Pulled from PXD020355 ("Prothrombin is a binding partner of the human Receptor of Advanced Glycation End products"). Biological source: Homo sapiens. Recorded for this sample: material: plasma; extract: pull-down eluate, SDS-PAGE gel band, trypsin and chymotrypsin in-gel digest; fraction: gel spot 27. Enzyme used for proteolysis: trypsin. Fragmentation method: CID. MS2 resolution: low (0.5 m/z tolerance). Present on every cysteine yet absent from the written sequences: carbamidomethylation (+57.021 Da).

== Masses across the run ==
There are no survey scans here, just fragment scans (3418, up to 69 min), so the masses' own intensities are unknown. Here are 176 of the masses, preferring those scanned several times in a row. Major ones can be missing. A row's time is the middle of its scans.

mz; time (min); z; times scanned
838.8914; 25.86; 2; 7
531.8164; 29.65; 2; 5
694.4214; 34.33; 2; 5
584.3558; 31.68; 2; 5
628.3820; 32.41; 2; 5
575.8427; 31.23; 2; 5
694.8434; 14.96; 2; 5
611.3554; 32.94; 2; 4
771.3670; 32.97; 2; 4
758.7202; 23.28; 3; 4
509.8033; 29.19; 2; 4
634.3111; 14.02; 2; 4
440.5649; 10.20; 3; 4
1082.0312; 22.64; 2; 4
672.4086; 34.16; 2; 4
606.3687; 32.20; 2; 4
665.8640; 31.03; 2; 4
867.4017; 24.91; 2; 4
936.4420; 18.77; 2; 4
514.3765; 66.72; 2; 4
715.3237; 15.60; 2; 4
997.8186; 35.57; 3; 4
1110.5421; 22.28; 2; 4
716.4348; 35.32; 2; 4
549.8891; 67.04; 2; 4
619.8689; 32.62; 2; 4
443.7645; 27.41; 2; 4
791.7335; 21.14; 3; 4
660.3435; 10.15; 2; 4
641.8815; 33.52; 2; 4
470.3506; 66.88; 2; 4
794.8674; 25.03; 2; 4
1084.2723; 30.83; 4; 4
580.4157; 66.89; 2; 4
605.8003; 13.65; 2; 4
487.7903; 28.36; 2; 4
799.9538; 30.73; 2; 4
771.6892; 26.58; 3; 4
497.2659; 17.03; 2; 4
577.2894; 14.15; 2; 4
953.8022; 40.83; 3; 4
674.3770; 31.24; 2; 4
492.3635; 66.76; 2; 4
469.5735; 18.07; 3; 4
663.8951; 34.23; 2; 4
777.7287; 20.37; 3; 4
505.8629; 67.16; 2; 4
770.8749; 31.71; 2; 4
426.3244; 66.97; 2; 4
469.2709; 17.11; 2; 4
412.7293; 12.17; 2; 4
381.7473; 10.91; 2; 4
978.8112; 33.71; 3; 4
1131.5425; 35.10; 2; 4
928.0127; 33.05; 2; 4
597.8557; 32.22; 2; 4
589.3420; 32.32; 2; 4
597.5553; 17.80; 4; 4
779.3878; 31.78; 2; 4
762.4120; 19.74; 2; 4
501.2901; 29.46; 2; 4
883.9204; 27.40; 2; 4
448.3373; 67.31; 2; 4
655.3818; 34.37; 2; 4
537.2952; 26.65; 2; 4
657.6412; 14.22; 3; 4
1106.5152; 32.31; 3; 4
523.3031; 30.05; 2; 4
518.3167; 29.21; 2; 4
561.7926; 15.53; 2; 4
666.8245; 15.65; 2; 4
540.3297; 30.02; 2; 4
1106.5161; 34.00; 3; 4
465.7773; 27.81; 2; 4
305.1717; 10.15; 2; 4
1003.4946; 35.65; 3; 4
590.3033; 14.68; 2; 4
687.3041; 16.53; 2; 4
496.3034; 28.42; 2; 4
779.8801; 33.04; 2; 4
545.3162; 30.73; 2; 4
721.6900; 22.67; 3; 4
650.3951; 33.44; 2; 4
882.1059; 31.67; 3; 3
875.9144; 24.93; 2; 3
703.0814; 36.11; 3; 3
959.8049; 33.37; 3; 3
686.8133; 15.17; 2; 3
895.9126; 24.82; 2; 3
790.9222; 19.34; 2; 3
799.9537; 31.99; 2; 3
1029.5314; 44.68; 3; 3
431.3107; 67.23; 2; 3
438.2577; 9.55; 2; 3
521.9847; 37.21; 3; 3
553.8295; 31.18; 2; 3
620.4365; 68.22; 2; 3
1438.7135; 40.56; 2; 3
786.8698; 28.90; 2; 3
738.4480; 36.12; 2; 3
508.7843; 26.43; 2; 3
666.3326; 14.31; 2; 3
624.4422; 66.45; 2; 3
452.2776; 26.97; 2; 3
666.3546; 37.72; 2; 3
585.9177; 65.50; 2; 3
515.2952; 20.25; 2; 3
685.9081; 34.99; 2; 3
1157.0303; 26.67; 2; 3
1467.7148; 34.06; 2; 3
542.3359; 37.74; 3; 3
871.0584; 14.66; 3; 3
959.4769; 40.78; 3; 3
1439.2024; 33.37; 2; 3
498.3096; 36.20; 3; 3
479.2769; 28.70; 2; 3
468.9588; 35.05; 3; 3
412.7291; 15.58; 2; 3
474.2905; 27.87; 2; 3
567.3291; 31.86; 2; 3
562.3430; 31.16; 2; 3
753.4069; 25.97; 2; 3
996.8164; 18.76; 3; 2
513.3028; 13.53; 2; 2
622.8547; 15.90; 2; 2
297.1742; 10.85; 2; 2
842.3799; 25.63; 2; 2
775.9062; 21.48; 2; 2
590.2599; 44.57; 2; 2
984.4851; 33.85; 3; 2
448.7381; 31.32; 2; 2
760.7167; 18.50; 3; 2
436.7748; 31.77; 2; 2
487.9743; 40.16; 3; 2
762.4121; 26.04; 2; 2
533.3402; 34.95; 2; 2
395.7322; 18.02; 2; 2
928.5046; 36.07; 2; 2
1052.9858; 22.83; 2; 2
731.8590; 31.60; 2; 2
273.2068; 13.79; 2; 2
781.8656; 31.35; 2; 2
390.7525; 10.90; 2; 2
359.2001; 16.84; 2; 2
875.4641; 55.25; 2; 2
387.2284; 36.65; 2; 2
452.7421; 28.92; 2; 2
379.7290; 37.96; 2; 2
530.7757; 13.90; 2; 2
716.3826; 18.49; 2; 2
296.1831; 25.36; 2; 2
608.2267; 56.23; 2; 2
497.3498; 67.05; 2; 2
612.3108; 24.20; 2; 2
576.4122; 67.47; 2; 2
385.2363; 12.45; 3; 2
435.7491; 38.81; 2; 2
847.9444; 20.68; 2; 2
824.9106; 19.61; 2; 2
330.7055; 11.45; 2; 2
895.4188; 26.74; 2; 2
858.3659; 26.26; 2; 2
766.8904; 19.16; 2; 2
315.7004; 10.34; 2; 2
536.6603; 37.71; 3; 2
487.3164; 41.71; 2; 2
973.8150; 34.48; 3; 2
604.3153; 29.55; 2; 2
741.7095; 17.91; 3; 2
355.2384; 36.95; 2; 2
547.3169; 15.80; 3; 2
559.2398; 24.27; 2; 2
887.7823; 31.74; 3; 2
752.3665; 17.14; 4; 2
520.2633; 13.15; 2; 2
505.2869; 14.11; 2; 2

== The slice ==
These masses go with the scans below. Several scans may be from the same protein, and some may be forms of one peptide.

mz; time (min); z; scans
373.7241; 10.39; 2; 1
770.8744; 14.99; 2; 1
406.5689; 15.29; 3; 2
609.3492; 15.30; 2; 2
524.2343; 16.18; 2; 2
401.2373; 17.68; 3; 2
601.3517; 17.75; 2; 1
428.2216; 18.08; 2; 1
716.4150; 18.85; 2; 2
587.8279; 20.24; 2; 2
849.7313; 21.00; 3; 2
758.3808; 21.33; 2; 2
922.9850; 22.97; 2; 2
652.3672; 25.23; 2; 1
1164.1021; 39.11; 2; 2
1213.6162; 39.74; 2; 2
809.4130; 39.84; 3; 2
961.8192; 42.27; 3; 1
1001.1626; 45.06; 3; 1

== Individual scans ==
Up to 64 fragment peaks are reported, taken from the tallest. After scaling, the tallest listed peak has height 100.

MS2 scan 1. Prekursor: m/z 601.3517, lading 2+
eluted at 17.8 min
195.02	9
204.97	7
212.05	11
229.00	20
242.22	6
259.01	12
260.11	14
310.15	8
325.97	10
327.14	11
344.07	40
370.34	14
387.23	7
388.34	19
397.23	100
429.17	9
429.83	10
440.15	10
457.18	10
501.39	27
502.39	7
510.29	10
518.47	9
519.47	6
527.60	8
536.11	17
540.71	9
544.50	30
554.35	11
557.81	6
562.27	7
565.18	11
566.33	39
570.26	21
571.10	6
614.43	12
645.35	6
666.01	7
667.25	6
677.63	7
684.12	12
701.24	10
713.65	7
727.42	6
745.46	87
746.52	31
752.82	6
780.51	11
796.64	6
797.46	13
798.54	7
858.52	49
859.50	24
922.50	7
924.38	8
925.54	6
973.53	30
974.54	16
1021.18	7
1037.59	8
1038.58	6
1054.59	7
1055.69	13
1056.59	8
Fragment annotation: 260.11 = y_2 +LK | 388.34 = y_3 +K | 501.39 = y_4 +I | 614.43 = y_5 +L | 745.46 = y_6 +M | 858.52 = y_7 +I | 429.83 = y_7^2 | 973.53 = y_8 +D | 544.50 = y_9^2 +N | 229.00 = b_2 +NN | 344.07 = b_3 +D | 457.18 = b_4 +I | 701.24 = b_6 +ML | 1055.69 = b_9 +IKL | 242.22 = y_2-H2O | 370.34 = y_3-H2O | 727.42 = y_6-H2O | 212.05 = b_2-NH3 | 325.97 = b_3-H2O | 327.14 = b_3-NH3 | 440.15 = b_4-NH3 | 570.26 = b_5-H2O | 924.38 = b_8-H2O | 1037.59 = b_9-H2O | 429.17 = a_4 | 502.39 = y_4 iso1 | 746.52 = y_6 iso1 | 859.50 = y_7 iso1 | 974.54 = y_8 iso1 | 1056.59 = b_9 iso1
Suggested sequence: NNDIMLIKLK, 99%

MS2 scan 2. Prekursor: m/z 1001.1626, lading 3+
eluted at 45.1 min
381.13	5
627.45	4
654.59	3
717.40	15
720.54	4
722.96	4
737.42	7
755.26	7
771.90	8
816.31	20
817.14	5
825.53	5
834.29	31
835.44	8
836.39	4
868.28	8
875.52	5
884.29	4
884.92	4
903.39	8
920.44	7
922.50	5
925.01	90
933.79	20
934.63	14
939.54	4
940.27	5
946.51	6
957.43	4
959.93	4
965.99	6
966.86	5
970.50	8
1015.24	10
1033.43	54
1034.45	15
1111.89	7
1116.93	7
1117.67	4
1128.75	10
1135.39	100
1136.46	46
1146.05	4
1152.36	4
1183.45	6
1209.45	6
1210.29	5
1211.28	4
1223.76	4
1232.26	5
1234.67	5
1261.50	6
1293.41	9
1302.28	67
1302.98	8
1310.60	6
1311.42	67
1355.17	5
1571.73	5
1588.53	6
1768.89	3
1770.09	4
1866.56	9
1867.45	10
Fragment annotation: 381.13 = y_3 +SQF | 1135.39 = y_10 | 1234.67 = y_11 +V | 920.44 = b_8 | 1033.43 = b_9 +I | 834.29 = b_14^2 | 884.29 = b_15^2 +T | 1866.56 = b_16 +V | 933.79 = b_16^2 | 1261.50 = b_22^2 | 1311.42 = b_23^2 +V | 903.39 = b_8-NH3 | 1015.24 = b_9-H2O | 875.52 = b_15-H2O^2 | 925.01 = b_16-H2O^2 | 1302.28 = b_23-H2O^2 | 1034.45 = b_9 iso1 | 1136.46 = y_10 iso1 | 1867.45 = b_16 iso1
Suggested sequence: YSQPEDSLIPFFEITVPESQLTVSQF, 60% / something else, 40%

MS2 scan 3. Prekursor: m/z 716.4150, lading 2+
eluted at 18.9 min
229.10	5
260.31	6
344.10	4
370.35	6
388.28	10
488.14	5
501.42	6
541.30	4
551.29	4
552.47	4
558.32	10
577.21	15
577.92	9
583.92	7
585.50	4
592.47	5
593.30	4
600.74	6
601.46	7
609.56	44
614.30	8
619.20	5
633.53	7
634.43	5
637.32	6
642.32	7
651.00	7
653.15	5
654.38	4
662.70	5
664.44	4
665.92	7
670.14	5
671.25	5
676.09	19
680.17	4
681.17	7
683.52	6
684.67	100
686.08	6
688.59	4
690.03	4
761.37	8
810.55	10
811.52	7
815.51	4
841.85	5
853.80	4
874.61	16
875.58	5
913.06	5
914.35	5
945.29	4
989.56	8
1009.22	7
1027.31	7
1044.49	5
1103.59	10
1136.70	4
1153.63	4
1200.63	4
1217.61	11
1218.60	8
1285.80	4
Compared with scan 1, the neutral mass is about 230.13 Da heavier. Recurring here: that scan's y_2, y_3, y_4 and y_5. Shifted by that mass: scan 1's b_9 to 1285.80 (b_11 here).
Fragment annotation: 260.31 = y_2 +LK | 388.28 = y_3 +K | 501.42 = y_4 +I | 614.30 = y_5 +L | 761.37 = y_6 +M(+15.99) | 874.61 = y_7 +I | 989.56 = y_8 +D | 1103.59 = y_9 +N | 552.47 = y_9^2 | 1217.61 = y_10 +N | 609.56 = y_10^2 | 665.92 = y_11^2 +L | 558.32 = b_5 | 1044.49 = b_9 | 1285.80 = b_11 +KL | 1200.63 = y_10-NH3 | 541.30 = b_5-NH3 | 653.15 = b_6-H2O | 914.35 = b_8-NH3 | 577.92 = b_10-H2O^2 | 875.58 = y_7 iso1 | 1218.60 = y_10 iso1
Suggested sequence: TLNNDIM(+15.99)LIKLK, 99%

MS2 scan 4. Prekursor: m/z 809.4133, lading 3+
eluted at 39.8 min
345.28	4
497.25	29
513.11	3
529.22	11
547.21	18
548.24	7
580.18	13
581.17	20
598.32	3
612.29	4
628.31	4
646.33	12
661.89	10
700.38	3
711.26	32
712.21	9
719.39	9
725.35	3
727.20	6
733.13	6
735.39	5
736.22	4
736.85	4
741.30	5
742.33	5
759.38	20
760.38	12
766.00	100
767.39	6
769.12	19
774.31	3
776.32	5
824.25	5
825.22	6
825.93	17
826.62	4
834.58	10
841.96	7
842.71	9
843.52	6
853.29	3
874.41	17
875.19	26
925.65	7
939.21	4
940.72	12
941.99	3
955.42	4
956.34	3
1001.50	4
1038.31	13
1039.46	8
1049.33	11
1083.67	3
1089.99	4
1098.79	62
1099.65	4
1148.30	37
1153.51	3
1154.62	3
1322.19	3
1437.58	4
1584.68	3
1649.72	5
Fragment annotation: 955.42 = y_8 | 1083.67 = y_9 +Q | 1154.62 = y_10 +A | 547.21 = b_5 | 646.33 = b_6 +V | 759.38 = b_7 +L | 874.41 = b_8 +D | 1584.68 = b_15 | 1049.33 = b_19^2 | 1098.79 = b_20^2 +V | 1148.30 = b_21^2 +V | 612.29 = y_5-H2O | 719.39 = y_13-H2O^2 | 1649.72 = y_15-H2O | 529.22 = b_5-H2O | 741.30 = b_7-H2O | 548.24 = b_5 iso1 | 760.38 = b_7 iso1 | 956.34 = y_8 iso1
Suggested sequence: AFQTVVLDPEGDAQIDPNWVVL, 90%

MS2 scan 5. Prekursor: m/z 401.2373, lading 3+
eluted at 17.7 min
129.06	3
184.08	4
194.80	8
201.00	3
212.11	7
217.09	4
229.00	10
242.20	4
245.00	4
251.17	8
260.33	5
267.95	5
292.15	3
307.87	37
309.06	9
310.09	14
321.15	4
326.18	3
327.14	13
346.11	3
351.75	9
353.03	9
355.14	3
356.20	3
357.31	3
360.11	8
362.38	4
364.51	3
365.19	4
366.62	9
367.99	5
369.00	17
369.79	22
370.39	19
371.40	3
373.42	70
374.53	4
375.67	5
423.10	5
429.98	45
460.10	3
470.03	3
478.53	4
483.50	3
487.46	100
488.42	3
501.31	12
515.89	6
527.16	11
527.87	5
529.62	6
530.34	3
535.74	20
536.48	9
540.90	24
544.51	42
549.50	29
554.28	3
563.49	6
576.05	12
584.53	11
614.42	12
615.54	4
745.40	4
Same neutral mass as scan 1, in a different charge state and at about the same time. The peaks in common include that scan's b_2, y_4, y_5, y_6, y_7^2 and y_9^2.
Fragment annotation: 501.31 = y_4 | 614.42 = y_5 +L | 307.87 = y_5^2 | 745.40 = y_6 +M | 373.42 = y_6^2 | 429.98 = y_7^2 +I | 487.46 = y_8^2 +D | 544.51 = y_9^2 +N | 229.00 = b_2 +NN | 327.14 = b_3-NH3 | 201.00 = a_2 | 615.54 = y_5 iso1
Suggested sequence: NNDIMLIKLK, 99%

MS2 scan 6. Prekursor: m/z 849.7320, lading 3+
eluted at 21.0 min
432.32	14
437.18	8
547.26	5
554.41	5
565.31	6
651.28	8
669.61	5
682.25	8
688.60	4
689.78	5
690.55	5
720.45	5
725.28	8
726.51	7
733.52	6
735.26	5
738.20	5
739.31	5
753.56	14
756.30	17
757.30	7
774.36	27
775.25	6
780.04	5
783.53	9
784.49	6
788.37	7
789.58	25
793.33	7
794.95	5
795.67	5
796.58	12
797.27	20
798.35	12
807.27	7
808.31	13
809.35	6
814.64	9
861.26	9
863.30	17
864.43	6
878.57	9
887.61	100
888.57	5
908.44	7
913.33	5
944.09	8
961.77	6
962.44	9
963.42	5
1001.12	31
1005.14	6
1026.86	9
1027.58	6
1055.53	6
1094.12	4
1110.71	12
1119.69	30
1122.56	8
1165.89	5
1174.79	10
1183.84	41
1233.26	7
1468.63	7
Fragment annotation: 651.28 = y_5 | 863.30 = y_7 +PD | 432.32 = y_7^2 | 962.44 = y_8 +V | 1122.56 = y_9 +C | 887.61 = y_15^2 | 944.09 = y_16^2 +L | 1001.12 = y_17^2 +N | 1094.12 = y_19^2 +SV | 547.26 = b_6 | 774.36 = b_8 +NL | 861.26 = b_9 +S | 793.33 = b_15^2 | 1026.86 = b_19^2 | 1119.69 = b_21^2 +GQ | 1183.84 = b_22^2 +Q | 878.57 = y_15-H2O^2 | 756.30 = b_8-H2O | 1110.71 = b_21-H2O^2 | 1174.79 = b_22-H2O^2 | 775.25 = b_8 iso1 | 864.43 = y_7 iso1 | 963.42 = y_8 iso1
Suggested sequence: SEGSSVNLSPPLEQCVPDRGQQY, 99%

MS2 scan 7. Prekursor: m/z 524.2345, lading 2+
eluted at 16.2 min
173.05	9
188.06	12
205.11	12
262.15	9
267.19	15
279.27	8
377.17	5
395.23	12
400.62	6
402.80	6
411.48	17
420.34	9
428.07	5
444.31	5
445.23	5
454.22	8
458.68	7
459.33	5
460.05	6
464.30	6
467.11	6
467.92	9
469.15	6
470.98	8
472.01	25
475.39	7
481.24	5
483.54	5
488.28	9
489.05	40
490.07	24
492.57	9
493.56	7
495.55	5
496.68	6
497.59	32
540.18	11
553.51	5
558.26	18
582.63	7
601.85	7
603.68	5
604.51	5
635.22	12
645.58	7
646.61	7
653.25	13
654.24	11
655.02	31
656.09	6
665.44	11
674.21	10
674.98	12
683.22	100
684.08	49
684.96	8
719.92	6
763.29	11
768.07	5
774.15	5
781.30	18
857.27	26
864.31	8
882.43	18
Fragment annotation: 267.19 = y_2 +TF | 395.23 = y_3 +Q | 558.26 = y_4 +Y | 173.05 = b_2 +TA | 653.25 = b_6 | 781.30 = b_7 +Q | 882.43 = b_8 +T | 377.17 = y_3-H2O | 635.22 = b_6-H2O | 763.29 = b_7-H2O | 864.31 = b_8-H2O
Suggested sequence: TATSEYQTF, 99%

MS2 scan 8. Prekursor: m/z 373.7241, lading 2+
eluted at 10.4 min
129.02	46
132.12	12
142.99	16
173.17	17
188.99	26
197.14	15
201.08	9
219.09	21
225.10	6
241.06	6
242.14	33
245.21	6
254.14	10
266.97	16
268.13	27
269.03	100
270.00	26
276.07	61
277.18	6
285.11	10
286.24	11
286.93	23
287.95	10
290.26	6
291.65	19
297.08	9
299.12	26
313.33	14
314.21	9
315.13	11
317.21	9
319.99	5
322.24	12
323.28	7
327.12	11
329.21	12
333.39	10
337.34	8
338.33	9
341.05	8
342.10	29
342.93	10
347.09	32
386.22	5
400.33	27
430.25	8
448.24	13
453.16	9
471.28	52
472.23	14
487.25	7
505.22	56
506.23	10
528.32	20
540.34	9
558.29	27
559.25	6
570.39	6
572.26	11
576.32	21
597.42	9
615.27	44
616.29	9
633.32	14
Fragment annotation: 132.12 = y_1 +I | 347.09 = y_3 +SK | 448.24 = y_4 +T | 505.22 = y_5 +G | 633.32 = y_6 +Q | 317.21 = y_6^2 | 242.14 = b_2 +LQ | 299.12 = b_3 +G | 615.27 = b_6 +TSK | 329.21 = y_3-H2O | 430.25 = y_4-H2O | 225.10 = b_2-NH3 | 506.23 = y_5 iso1
Suggested sequence: LQGTSKI, 99%

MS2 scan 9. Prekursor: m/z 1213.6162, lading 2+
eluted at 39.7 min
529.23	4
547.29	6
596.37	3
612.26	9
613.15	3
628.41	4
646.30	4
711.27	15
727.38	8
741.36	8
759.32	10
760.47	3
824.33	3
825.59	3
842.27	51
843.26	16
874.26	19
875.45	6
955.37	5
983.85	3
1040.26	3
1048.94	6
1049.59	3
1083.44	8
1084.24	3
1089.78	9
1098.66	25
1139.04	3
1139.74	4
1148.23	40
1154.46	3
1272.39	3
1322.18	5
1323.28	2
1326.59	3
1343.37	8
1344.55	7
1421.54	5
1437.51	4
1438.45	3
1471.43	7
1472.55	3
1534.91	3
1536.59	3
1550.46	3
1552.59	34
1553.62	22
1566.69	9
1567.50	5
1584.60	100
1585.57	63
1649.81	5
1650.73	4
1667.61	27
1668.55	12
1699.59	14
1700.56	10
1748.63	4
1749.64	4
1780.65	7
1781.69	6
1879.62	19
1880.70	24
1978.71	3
The same neutral mass as scan 4, at another charge and at about the same time. The peaks in common include that scan's b_6, b_7, b_8, b_15, y_8, y_9 and y_10.
Fragment annotation: 727.38 = y_6 | 842.27 = y_7 +D | 955.37 = y_8 +I | 1083.44 = y_9 +Q | 1154.46 = y_10 +A | 1552.59 = y_14 | 1667.61 = y_15 +D | 1780.65 = y_16 +L | 1879.62 = y_17 +V | 1978.71 = y_18 +V | 646.30 = b_6 | 759.32 = b_7 +L | 874.26 = b_8 +D | 1272.39 = b_12 | 1343.37 = b_13 +A | 1471.43 = b_14 +Q | 1584.60 = b_15 +I | 1699.59 = b_16 +D | 612.26 = y_5-H2O | 824.33 = y_7-H2O | 1437.51 = y_13-H2O | 529.23 = b_5-H2O | 741.36 = b_7-H2O | 1566.69 = b_15-H2O | 760.47 = b_7 iso1 | 843.26 = y_7 iso1 | 875.45 = b_8 iso1 | 1344.55 = b_13 iso1 | 1472.55 = b_14 iso1 | 1553.62 = y_14 iso1 | 1585.57 = b_15 iso1 | 1668.55 = y_15 iso1 | 1700.56 = b_16 iso1 | 1781.69 = y_16 iso1 | 1880.70 = y_17 iso1
Suggested sequence: AFQTVVLDPEGDAQIDPNWVVL, 99%

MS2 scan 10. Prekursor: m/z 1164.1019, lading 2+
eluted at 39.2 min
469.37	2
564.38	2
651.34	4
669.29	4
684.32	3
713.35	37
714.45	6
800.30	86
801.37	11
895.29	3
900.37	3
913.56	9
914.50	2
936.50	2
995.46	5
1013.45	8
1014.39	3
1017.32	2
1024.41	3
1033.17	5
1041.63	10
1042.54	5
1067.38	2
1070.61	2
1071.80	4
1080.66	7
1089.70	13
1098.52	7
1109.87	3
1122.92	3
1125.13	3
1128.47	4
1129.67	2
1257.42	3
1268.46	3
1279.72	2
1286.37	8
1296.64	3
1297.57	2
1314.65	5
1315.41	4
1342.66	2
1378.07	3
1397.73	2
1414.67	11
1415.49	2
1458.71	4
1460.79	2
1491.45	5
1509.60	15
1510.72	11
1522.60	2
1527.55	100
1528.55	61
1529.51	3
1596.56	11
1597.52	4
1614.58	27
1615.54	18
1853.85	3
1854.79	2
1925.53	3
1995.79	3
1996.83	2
Fragment annotation: 713.35 = y_8 | 800.30 = y_9 +S | 913.56 = y_10 +L | 1041.63 = y_12 +GA | 1257.42 = y_14 +SE | 1314.65 = y_15 +G | 1853.85 = y_20 | 684.32 = b_7 | 900.37 = b_9 +DT | 1013.45 = b_10 +L | 1070.61 = b_11 +G | 1286.37 = b_13 +SE | 1414.67 = b_15 +GA | 1527.55 = b_16 +L | 1614.58 = b_17 +S | 1995.79 = b_22 | 1296.64 = y_15-H2O | 995.46 = b_10-H2O | 1268.46 = b_13-H2O | 1509.60 = b_16-H2O | 1596.56 = b_17-H2O | 714.45 = y_8 iso1 | 801.37 = y_9 iso1 | 914.50 = y_10 iso1 | 1014.39 = b_10 iso1 | 1297.57 = y_15-H2O iso1 | 1415.49 = b_15 iso1 | 1510.72 = b_16-H2O iso1 | 1528.55 = b_16 iso1 | 1597.52 = b_17-H2O iso1 | 1615.54 = b_17 iso1 | 1854.79 = y_20 iso1 | 1996.83 = b_22 iso1
Suggested sequence: VTASDPLDTLGSEGALSPGGVASLL, 90%

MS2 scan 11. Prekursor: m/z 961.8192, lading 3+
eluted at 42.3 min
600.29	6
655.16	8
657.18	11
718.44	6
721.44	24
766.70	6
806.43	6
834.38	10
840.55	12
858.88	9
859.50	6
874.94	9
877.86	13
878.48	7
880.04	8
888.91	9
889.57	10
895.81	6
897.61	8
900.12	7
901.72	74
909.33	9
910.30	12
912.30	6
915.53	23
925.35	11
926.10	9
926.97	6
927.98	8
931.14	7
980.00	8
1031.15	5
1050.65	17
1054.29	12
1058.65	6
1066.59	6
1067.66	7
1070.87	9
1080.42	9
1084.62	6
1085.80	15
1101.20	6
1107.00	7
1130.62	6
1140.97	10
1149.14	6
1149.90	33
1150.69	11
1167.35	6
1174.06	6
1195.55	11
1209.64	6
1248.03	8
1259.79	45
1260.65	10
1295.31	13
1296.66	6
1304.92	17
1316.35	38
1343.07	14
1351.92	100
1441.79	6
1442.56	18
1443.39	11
Fragment annotation: 925.35 = y_8 | 1054.29 = y_9 +E | 1167.35 = y_10 +I | 1295.31 = y_11 +Q | 1442.56 = y_12 +M(+15.99) | 1050.65 = y_18^2 | 1107.00 = y_19^2 +L | 1084.62 = b_10 | 600.29 = b_11^2 +D | 657.18 = b_12^2 +L | 1441.79 = b_13 +E | 721.44 = b_13^2 | 858.88 = b_15^2 +M(+15.99)Q | 915.53 = b_16^2 +I | 980.00 = b_17^2 +E | 1080.42 = b_19^2 +SL | 1130.62 = b_20^2 +T | 1195.55 = b_21^2 +E | 1259.79 = b_22^2 +E | 1316.35 = b_23^2 +L | 1351.92 = b_24^2 +A | 1066.59 = b_10-H2O | 1443.39 = y_12 iso1
Suggested sequence: VLDELTLTKADLEM(+15.99)QIESLTEELAY, 99%

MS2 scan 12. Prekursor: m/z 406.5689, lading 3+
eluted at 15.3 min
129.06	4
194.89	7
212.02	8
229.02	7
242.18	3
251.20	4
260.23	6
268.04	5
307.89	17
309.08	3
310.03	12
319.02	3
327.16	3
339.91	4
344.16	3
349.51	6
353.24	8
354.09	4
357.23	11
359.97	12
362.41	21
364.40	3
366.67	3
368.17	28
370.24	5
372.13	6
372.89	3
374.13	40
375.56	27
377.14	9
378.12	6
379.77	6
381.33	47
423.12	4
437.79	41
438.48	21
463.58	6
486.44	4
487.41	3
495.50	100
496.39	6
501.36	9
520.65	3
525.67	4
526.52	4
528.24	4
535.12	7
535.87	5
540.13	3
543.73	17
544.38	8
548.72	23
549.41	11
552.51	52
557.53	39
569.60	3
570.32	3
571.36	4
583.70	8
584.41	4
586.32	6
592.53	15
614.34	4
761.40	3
Relative to scan 5, this peptide measures about 15.99 Da heavier. Shared peaks include scan 5's b_2, y_4, y_5 and y_5^2. Moved by the same mass, divided by the ion's charge: scan 5's y_6 to 761.40, y_6^2 to 381.33, y_7^2 to 437.79, y_8^2 to 495.50, y_9^2 to 552.51.
Fragment annotation: 260.23 = y_2 +LK | 501.36 = y_4 +IK | 614.34 = y_5 +L | 307.89 = y_5^2 | 761.40 = y_6 +M(+15.99) | 381.33 = y_6^2 | 437.79 = y_7^2 +I | 495.50 = y_8^2 +D | 552.51 = y_9^2 +N | 229.02 = b_2 +NN | 344.16 = b_3 +D | 212.02 = b_2-NH3
Suggested sequence: NNDIM(+15.99)LIKLK, 99%

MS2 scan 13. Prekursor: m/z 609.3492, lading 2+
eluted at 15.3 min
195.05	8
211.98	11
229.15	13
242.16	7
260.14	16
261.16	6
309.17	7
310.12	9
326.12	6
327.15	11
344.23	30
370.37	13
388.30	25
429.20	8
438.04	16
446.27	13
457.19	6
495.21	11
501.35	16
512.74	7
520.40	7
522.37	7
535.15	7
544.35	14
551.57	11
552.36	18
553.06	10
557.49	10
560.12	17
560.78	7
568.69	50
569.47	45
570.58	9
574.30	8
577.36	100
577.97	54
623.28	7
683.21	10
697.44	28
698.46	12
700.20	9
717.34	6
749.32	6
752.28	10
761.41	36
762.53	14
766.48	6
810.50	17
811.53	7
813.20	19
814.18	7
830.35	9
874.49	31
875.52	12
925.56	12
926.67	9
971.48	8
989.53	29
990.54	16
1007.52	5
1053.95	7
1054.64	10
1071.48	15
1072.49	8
Same neutral mass as scan 12, at another charge and at about the same time. Recurring here: that scan's b_2, y_2, y_4, y_6, y_7^2, y_8^2 and y_9^2.
Fragment annotation: 260.14 = y_2 +LK | 388.30 = y_3 +K | 501.35 = y_4 +I | 761.41 = y_6 +M(+15.99)L | 874.49 = y_7 +I | 438.04 = y_7^2 | 989.53 = y_8 +D | 495.21 = y_8^2 | 552.36 = y_9^2 +N | 229.15 = b_2 +NN | 457.19 = b_4 +DI | 717.34 = b_6 +M(+15.99)L | 830.35 = b_7 +I | 1071.48 = b_9 +KL | 242.16 = y_2-H2O | 211.98 = b_2-NH3 | 326.12 = b_3-H2O | 327.15 = b_3-NH3 | 700.20 = b_6-NH3 | 429.20 = a_4 | 762.53 = y_6 iso1 | 875.52 = y_7 iso1 | 990.54 = y_8 iso1 | 1072.49 = b_9 iso1
Suggested sequence: NNDIM(+15.99)LIKLK, 99%

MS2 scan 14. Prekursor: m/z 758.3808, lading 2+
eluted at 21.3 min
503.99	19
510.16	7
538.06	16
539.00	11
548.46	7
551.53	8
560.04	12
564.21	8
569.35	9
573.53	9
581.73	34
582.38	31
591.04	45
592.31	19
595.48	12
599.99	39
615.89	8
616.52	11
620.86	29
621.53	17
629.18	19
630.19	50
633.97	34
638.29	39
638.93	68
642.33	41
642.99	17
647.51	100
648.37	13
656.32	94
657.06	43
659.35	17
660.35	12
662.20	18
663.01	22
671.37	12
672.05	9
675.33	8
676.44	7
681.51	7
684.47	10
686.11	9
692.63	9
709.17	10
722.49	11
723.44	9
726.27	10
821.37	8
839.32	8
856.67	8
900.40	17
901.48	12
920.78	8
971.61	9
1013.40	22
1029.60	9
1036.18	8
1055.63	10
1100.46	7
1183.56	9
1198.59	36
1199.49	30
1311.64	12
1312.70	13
Fragment annotation: 659.35 = y_5 | 900.40 = y_7 +QL | 1029.60 = y_8 +E | 1183.56 = y_10 +PG | 592.31 = y_10^2 | 620.86 = y_11^2 +G | 671.37 = y_12^2 +T | 1013.40 = b_10 | 1198.59 = b_12 +NA | 599.99 = b_12^2 | 1311.64 = b_13 +L | 656.32 = b_13^2 | 726.27 = b_8-H2O | 839.32 = b_9-H2O | 901.48 = y_7 iso1 | 1199.49 = b_12 iso1
Suggested sequence: SSTGPGEQLRNALW, 99%

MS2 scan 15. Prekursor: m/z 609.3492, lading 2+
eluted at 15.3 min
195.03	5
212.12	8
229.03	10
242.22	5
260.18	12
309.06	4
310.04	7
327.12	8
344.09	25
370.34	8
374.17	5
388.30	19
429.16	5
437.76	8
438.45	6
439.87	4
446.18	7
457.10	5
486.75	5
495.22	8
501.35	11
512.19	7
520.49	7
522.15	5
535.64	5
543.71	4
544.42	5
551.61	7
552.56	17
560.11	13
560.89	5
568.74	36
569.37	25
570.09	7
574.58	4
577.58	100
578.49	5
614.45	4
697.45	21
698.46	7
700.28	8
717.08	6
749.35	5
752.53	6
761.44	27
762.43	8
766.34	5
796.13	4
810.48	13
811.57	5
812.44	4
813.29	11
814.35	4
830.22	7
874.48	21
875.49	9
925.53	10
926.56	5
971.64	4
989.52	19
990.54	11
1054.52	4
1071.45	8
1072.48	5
The same precursor as scan 13 and at about the same time. The peaks in common include that scan's y_3, y_4, y_6, y_7, y_7^2, y_8, y_8^2 and y_9^2.
Fragment annotation: 260.18 = y_2 +LK | 388.30 = y_3 +K | 501.35 = y_4 +I | 614.45 = y_5 +L | 761.44 = y_6 +M(+15.99) | 874.48 = y_7 +I | 437.76 = y_7^2 | 989.52 = y_8 +D | 495.22 = y_8^2 | 552.56 = y_9^2 +N | 229.03 = b_2 +NN | 344.09 = b_3 +D | 457.10 = b_4 +I | 830.22 = b_7 +M(+15.99)LI | 1071.45 = b_9 +KL | 242.22 = y_2-H2O | 971.64 = y_8-H2O | 212.12 = b_2-NH3 | 327.12 = b_3-NH3 | 700.28 = b_6-NH3 | 813.29 = b_7-NH3 | 1054.52 = b_9-NH3 | 429.16 = a_4 | 762.43 = y_6 iso1 | 814.35 = b_7-NH3 iso1 | 875.49 = y_7 iso1 | 990.54 = y_8 iso1 | 1072.48 = b_9 iso1
Suggested sequence: NNDIM(+15.99)LIKLK, 99%

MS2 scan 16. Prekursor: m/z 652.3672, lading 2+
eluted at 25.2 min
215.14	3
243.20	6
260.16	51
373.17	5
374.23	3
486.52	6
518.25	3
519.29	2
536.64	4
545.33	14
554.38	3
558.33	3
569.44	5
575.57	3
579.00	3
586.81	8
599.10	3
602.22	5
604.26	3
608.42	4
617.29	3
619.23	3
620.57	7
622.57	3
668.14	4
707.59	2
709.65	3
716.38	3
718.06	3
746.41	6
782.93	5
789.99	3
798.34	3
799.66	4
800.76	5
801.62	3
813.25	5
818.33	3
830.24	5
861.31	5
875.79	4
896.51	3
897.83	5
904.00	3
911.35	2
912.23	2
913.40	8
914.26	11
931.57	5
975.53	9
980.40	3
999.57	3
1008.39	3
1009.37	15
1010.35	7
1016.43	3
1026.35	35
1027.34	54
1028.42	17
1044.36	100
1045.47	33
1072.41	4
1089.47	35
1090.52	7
Compared with scan 3, the neutral mass is about 128.10 Da lighter. Shared peaks include that scan's b_5 and b_9. Shifted by that mass: scan 3's y_3 to 260.16 (y_2 here), y_4 to 373.17 (y_3 here), y_7 to 746.41 (y_6 here), y_9 to 975.53 (y_8 here), y_10 to 1089.47 (y_9 here).
Fragment annotation: 260.16 = y_2 +KL | 373.17 = y_3 +I | 746.41 = y_6 +IM(+15.99)L | 975.53 = y_8 +ND | 1089.47 = y_9 +N | 545.33 = y_9^2 | 215.14 = b_2 +TL | 558.33 = b_5 +NND | 818.33 = b_7 +IM(+15.99) | 931.57 = b_8 +L | 1044.36 = b_9 +I | 243.20 = y_2-NH3 | 913.40 = b_8-H2O | 914.26 = b_8-NH3 | 1026.35 = b_9-H2O | 1045.47 = b_9 iso1 | 1090.52 = y_9 iso1
Suggested sequence: TLNNDIM(+15.99)LIKL, 99%

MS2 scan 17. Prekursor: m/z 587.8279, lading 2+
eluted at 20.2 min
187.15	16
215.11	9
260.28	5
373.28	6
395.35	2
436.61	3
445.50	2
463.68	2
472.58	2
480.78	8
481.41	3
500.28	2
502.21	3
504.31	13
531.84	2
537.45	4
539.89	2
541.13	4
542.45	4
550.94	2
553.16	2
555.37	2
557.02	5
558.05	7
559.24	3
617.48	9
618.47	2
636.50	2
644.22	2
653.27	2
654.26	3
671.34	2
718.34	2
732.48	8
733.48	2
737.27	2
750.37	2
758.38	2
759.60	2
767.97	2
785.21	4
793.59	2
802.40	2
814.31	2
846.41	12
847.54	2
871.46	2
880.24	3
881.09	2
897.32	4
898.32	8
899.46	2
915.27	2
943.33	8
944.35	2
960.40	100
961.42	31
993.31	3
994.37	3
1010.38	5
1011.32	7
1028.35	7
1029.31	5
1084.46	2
Compared with scan 16, this peptide measures about 129.08 Da lighter. Recurring here: scan 16's b_2 and b_5. Shifted by that mass: scan 16's b_8 to 802.40 (b_7 here), b_9 to 915.27 (b_8 here), y_6 to 617.48 (y_5 here), y_8 to 846.41 (y_7 here), y_9 to 960.40 (y_8 here).
Fragment annotation: 260.28 = y_2 +IK | 373.28 = y_3 +L | 504.31 = y_4 +M | 617.48 = y_5 +I | 732.48 = y_6 +D | 846.41 = y_7 +N | 960.40 = y_8 +N | 480.78 = y_8^2 | 537.45 = y_9^2 +L | 215.11 = b_2 +TL | 558.05 = b_5 +NND | 671.34 = b_6 +I | 802.40 = b_7 +M | 915.27 = b_8 +L | 1028.35 = b_9 +I | 943.33 = y_8-NH3 | 541.13 = b_5-NH3 | 654.26 = b_6-NH3 | 785.21 = b_7-NH3 | 897.32 = b_8-H2O | 898.32 = b_8-NH3 | 1010.38 = b_9-H2O | 187.15 = a_2 | 559.24 = b_5 iso1 | 618.47 = y_5 iso1 | 733.48 = y_6 iso1 | 847.54 = y_7 iso1 | 899.46 = b_8-NH3 iso1 | 944.35 = y_8-NH3 iso1 | 961.42 = y_8 iso1 | 1029.31 = b_9 iso1
Suggested sequence: TLNNDIMLIK, 99%

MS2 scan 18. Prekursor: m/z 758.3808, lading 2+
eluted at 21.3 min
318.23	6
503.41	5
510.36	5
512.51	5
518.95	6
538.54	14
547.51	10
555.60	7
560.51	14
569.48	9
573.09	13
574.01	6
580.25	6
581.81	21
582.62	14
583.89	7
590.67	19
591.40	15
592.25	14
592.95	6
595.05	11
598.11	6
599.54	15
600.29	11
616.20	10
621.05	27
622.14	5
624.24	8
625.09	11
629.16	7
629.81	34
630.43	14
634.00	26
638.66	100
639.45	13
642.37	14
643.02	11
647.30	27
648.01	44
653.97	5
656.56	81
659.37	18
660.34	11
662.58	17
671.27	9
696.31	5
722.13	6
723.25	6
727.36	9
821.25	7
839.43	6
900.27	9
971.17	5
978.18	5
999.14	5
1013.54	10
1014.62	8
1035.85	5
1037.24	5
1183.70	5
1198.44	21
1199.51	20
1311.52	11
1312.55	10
The same precursor as scan 14 and at about the same time. Recurring here: scan 14's b_12, b_13, b_13^2, y_5, y_7, y_10, y_11^2 and y_12^2.
Fragment annotation: 318.23 = y_2 +LW | 503.41 = y_4 +NA | 659.37 = y_5 +R | 900.27 = y_7 +QL | 1183.70 = y_10 +PGE | 621.05 = y_11^2 +G | 671.27 = y_12^2 +T | 616.20 = b_7 | 1013.54 = b_10 +QLR | 1198.44 = b_12 +NA | 1311.52 = b_13 +L | 656.56 = b_13^2 | 642.37 = y_5-NH3 | 598.11 = b_7-H2O | 727.36 = b_8-NH3 | 839.43 = b_9-H2O | 1014.62 = b_10 iso1 | 1312.55 = b_13 iso1
Suggested sequence: SSTGPGEQLRNALW, 99%

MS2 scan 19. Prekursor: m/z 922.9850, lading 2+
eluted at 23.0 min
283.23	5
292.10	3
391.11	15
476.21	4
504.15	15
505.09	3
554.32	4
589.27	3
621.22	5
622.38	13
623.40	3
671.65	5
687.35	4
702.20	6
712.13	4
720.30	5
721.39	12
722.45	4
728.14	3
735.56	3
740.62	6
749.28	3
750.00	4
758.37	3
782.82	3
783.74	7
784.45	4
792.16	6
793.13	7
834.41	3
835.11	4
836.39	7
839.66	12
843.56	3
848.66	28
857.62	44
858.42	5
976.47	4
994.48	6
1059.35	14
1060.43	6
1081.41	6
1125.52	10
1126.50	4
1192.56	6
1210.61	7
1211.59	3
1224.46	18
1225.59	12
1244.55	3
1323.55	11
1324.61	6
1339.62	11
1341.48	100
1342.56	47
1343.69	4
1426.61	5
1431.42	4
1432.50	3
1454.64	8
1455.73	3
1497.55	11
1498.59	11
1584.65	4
Fragment annotation: 621.22 = y_6 | 720.30 = y_7 +V | 1059.35 = y_10 +PEI | 1244.55 = y_12 +GK | 1341.48 = y_13 +P | 1454.64 = y_14 +I | 391.11 = b_3 +VYQ | 504.15 = b_4 +I | 1125.52 = b_10 | 1224.46 = b_11 +V | 1339.62 = b_12 +D | 1426.61 = b_13 +S | 1497.55 = b_14 +A | 1584.65 = b_15 +S | 857.62 = b_16^2 +E | 702.20 = y_7-H2O | 1323.55 = y_13-H2O | 994.48 = b_9-H2O | 476.21 = a_4 | 758.37 = a_7 | 505.09 = b_4 iso1 | 1060.43 = y_10 iso1 | 1126.50 = b_10 iso1 | 1225.59 = b_11 iso1 | 1342.56 = y_13 iso1 | 1455.73 = y_14 iso1 | 1498.59 = b_14 iso1
Suggested sequence: VYQIPGKPEIVDSASEL, 99%

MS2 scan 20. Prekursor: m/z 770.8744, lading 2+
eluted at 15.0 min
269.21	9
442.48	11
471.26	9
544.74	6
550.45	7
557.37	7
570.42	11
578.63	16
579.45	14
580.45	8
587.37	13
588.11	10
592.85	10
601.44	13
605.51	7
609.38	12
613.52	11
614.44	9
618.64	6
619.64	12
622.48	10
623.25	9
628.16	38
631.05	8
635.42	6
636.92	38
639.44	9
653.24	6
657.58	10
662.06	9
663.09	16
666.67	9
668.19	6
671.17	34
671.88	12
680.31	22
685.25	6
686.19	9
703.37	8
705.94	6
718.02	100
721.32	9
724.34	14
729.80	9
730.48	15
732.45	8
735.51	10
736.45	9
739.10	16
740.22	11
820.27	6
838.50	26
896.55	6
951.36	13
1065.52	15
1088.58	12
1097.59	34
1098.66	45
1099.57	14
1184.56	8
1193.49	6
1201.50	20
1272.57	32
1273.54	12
Fragment annotation: 269.21 = y_2 +SY | 609.38 = y_5 +RLA | 724.34 = y_6 +D | 838.50 = y_7 +N | 951.36 = y_8 +L | 1065.52 = y_9 +N | 1193.49 = y_10 +Q | 671.17 = y_11^2 +M(+15.99) | 721.32 = y_12^2 +T | 703.37 = b_6 | 1088.58 = b_9 +NDR | 544.74 = b_9^2 | 1201.50 = b_10 +L | 601.44 = b_10^2 | 1272.57 = b_11 +A | 636.92 = b_11^2 | 820.27 = y_7-H2O | 685.25 = b_6-H2O | 1184.56 = b_10-NH3 | 1273.54 = b_11 iso1
Suggested sequence: VTM(+15.99)QNLNDRLASY, 99%

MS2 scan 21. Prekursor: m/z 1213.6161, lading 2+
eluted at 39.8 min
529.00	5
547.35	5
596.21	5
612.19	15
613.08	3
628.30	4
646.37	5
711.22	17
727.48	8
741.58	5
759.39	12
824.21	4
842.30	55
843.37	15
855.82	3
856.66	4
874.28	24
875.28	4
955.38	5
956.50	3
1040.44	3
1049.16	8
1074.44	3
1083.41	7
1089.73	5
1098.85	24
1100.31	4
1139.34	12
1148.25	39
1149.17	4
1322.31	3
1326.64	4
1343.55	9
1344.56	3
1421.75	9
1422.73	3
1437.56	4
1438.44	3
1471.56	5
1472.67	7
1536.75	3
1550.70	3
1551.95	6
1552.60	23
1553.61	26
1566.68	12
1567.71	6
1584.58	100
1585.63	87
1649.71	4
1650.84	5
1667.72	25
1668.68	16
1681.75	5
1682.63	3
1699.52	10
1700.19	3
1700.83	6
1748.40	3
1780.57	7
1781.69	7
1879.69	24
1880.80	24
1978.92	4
Same precursor as scan 9 and at about the same time. Shared peaks include that scan's b_16, y_7, y_8, y_14, y_15, y_16, y_17 and y_18.
Fragment annotation: 842.30 = y_7 | 955.38 = y_8 +I | 1552.60 = y_14 | 1667.72 = y_15 +D | 1780.57 = y_16 +L | 1879.69 = y_17 +V | 1978.92 = y_18 +V | 646.37 = b_6 | 759.39 = b_7 +L | 874.28 = b_8 +D | 1100.31 = b_10 +PE | 1343.55 = b_13 +GDA | 1471.56 = b_14 +Q | 1584.58 = b_15 +I | 1699.52 = b_16 +D | 612.19 = y_5-H2O | 824.21 = y_7-H2O | 1437.56 = y_13-H2O | 1649.71 = y_15-H2O | 529.00 = b_5-H2O | 628.30 = b_6-H2O | 1139.34 = b_11-H2O | 1566.68 = b_15-H2O | 1681.75 = b_16-H2O | 613.08 = y_5-H2O iso1 | 843.37 = y_7 iso1 | 875.28 = b_8 iso1 | 956.50 = y_8 iso1 | 1344.56 = b_13 iso1 | 1553.61 = y_14 iso1 | 1585.63 = b_15 iso1 | 1668.68 = y_15 iso1 | 1781.69 = y_16 iso1 | 1880.80 = y_17 iso1
Suggested sequence: AFQTVVLDPEGDAQIDPNWVVL, 90%

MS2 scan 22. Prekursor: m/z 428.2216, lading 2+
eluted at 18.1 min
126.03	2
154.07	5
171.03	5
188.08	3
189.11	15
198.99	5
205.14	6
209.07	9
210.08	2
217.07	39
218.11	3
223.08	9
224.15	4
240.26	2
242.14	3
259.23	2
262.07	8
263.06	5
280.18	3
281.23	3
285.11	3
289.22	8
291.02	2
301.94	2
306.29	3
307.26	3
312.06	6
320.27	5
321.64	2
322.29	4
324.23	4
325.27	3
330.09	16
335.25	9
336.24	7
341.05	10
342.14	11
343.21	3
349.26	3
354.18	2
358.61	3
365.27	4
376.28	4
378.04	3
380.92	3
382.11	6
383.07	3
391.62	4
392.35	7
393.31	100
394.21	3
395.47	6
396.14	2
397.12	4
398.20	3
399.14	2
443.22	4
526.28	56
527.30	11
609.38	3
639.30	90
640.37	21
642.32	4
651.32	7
Fragment annotation: 205.14 = y_1 +W | 342.14 = y_2 +H | 526.28 = y_4 +LA | 639.30 = y_5 +I | 217.07 = b_2 +SE | 330.09 = b_3 +I | 443.22 = b_4 +L | 651.32 = b_6 +AH | 198.99 = b_2-H2O | 312.06 = b_3-H2O | 189.11 = a_2 | 527.30 = y_4 iso1 | 640.37 = y_5 iso1
Suggested sequence: SEILAHW, 98%

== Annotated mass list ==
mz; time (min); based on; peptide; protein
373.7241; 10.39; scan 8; LQGTSKI; APOB
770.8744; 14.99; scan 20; VTM(+15.99)QNLNDRLASY; KRT10 (or a close relative), a contaminant
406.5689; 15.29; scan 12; NNDIM(+15.99)LIKLK; PRSS1 of Bos taurus, a contaminant
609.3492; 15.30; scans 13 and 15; NNDIM(+15.99)LIKLK; PRSS1 of Bos taurus, a contaminant
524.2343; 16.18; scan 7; TATSEYQTF; F2
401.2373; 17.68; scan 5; NNDIMLIKLK; PRSS1 of Bos taurus, a contaminant
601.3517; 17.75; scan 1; NNDIMLIKLK; PRSS1 of Bos taurus, a contaminant
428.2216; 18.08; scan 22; SEILAHW; APOB
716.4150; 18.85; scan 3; TLNNDIM(+15.99)LIKLK; PRSS1 of Bos taurus, a contaminant
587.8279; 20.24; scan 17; TLNNDIMLIK; PRSS1 of Bos taurus, a contaminant
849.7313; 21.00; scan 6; SEGSSVNLSPPLEQCVPDRGQQY; F2
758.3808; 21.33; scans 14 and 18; SSTGPGEQLRNALW; COMP
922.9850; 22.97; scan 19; VYQIPGKPEIVDSASEL; AGER
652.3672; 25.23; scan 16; TLNNDIM(+15.99)LIKL; PRSS1 of Bos taurus, a contaminant
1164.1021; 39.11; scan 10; VTASDPLDTLGSEGALSPGGVASLL; C4A (or a close relative)
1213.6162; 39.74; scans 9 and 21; AFQTVVLDPEGDAQIDPNWVVL; COMP
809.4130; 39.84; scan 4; AFQTVVLDPEGDAQIDPNWVVL; COMP
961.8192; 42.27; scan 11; VLDELTLTKADLEM(+15.99)QIESLTEELAY; KRT10 (or a close relative), a contaminant
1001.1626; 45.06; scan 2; YSQPEDSLIPFFEITVPESQLTVSQF (uncertain); APOB, if the peptide is right

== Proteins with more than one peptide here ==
- Scans 1, 3, 5, 12, 13, 15, 16 and 17: 4 peptides of Serine protease 1 (PRSS1, P00760, Bos taurus), a common contaminant. These scans cover residues 103-114 of its 246 residues.
- Scans 4, 9, 14, 18 and 21: 2 peptides of Cartilage oligomeric matrix protein (COMP, P49747). These scans cover residues 533-554 and 642-655 of its 757 residues.
- Scans 6 and 7: 2 peptides of Prothrombin (F2, P00734). These scans cover residues 199-221 and 315-323 of its 622 residues.
- Scans 8 and 22: 2 peptides of Apolipoprotein B-100 (APOB, P04114). These scans cover residues 1135-1141 and 3532-3538 of its 4563 residues. Scan 2 may belong here too.
- Scans 11 and 20: 2 peptides of Keratin, type I cytoskeletal 10 (KRT10, P13645), a common contaminant. These scans cover residues 148-160 and 258-282 of its 584 residues. 1 of the peptides could also come from a close relative.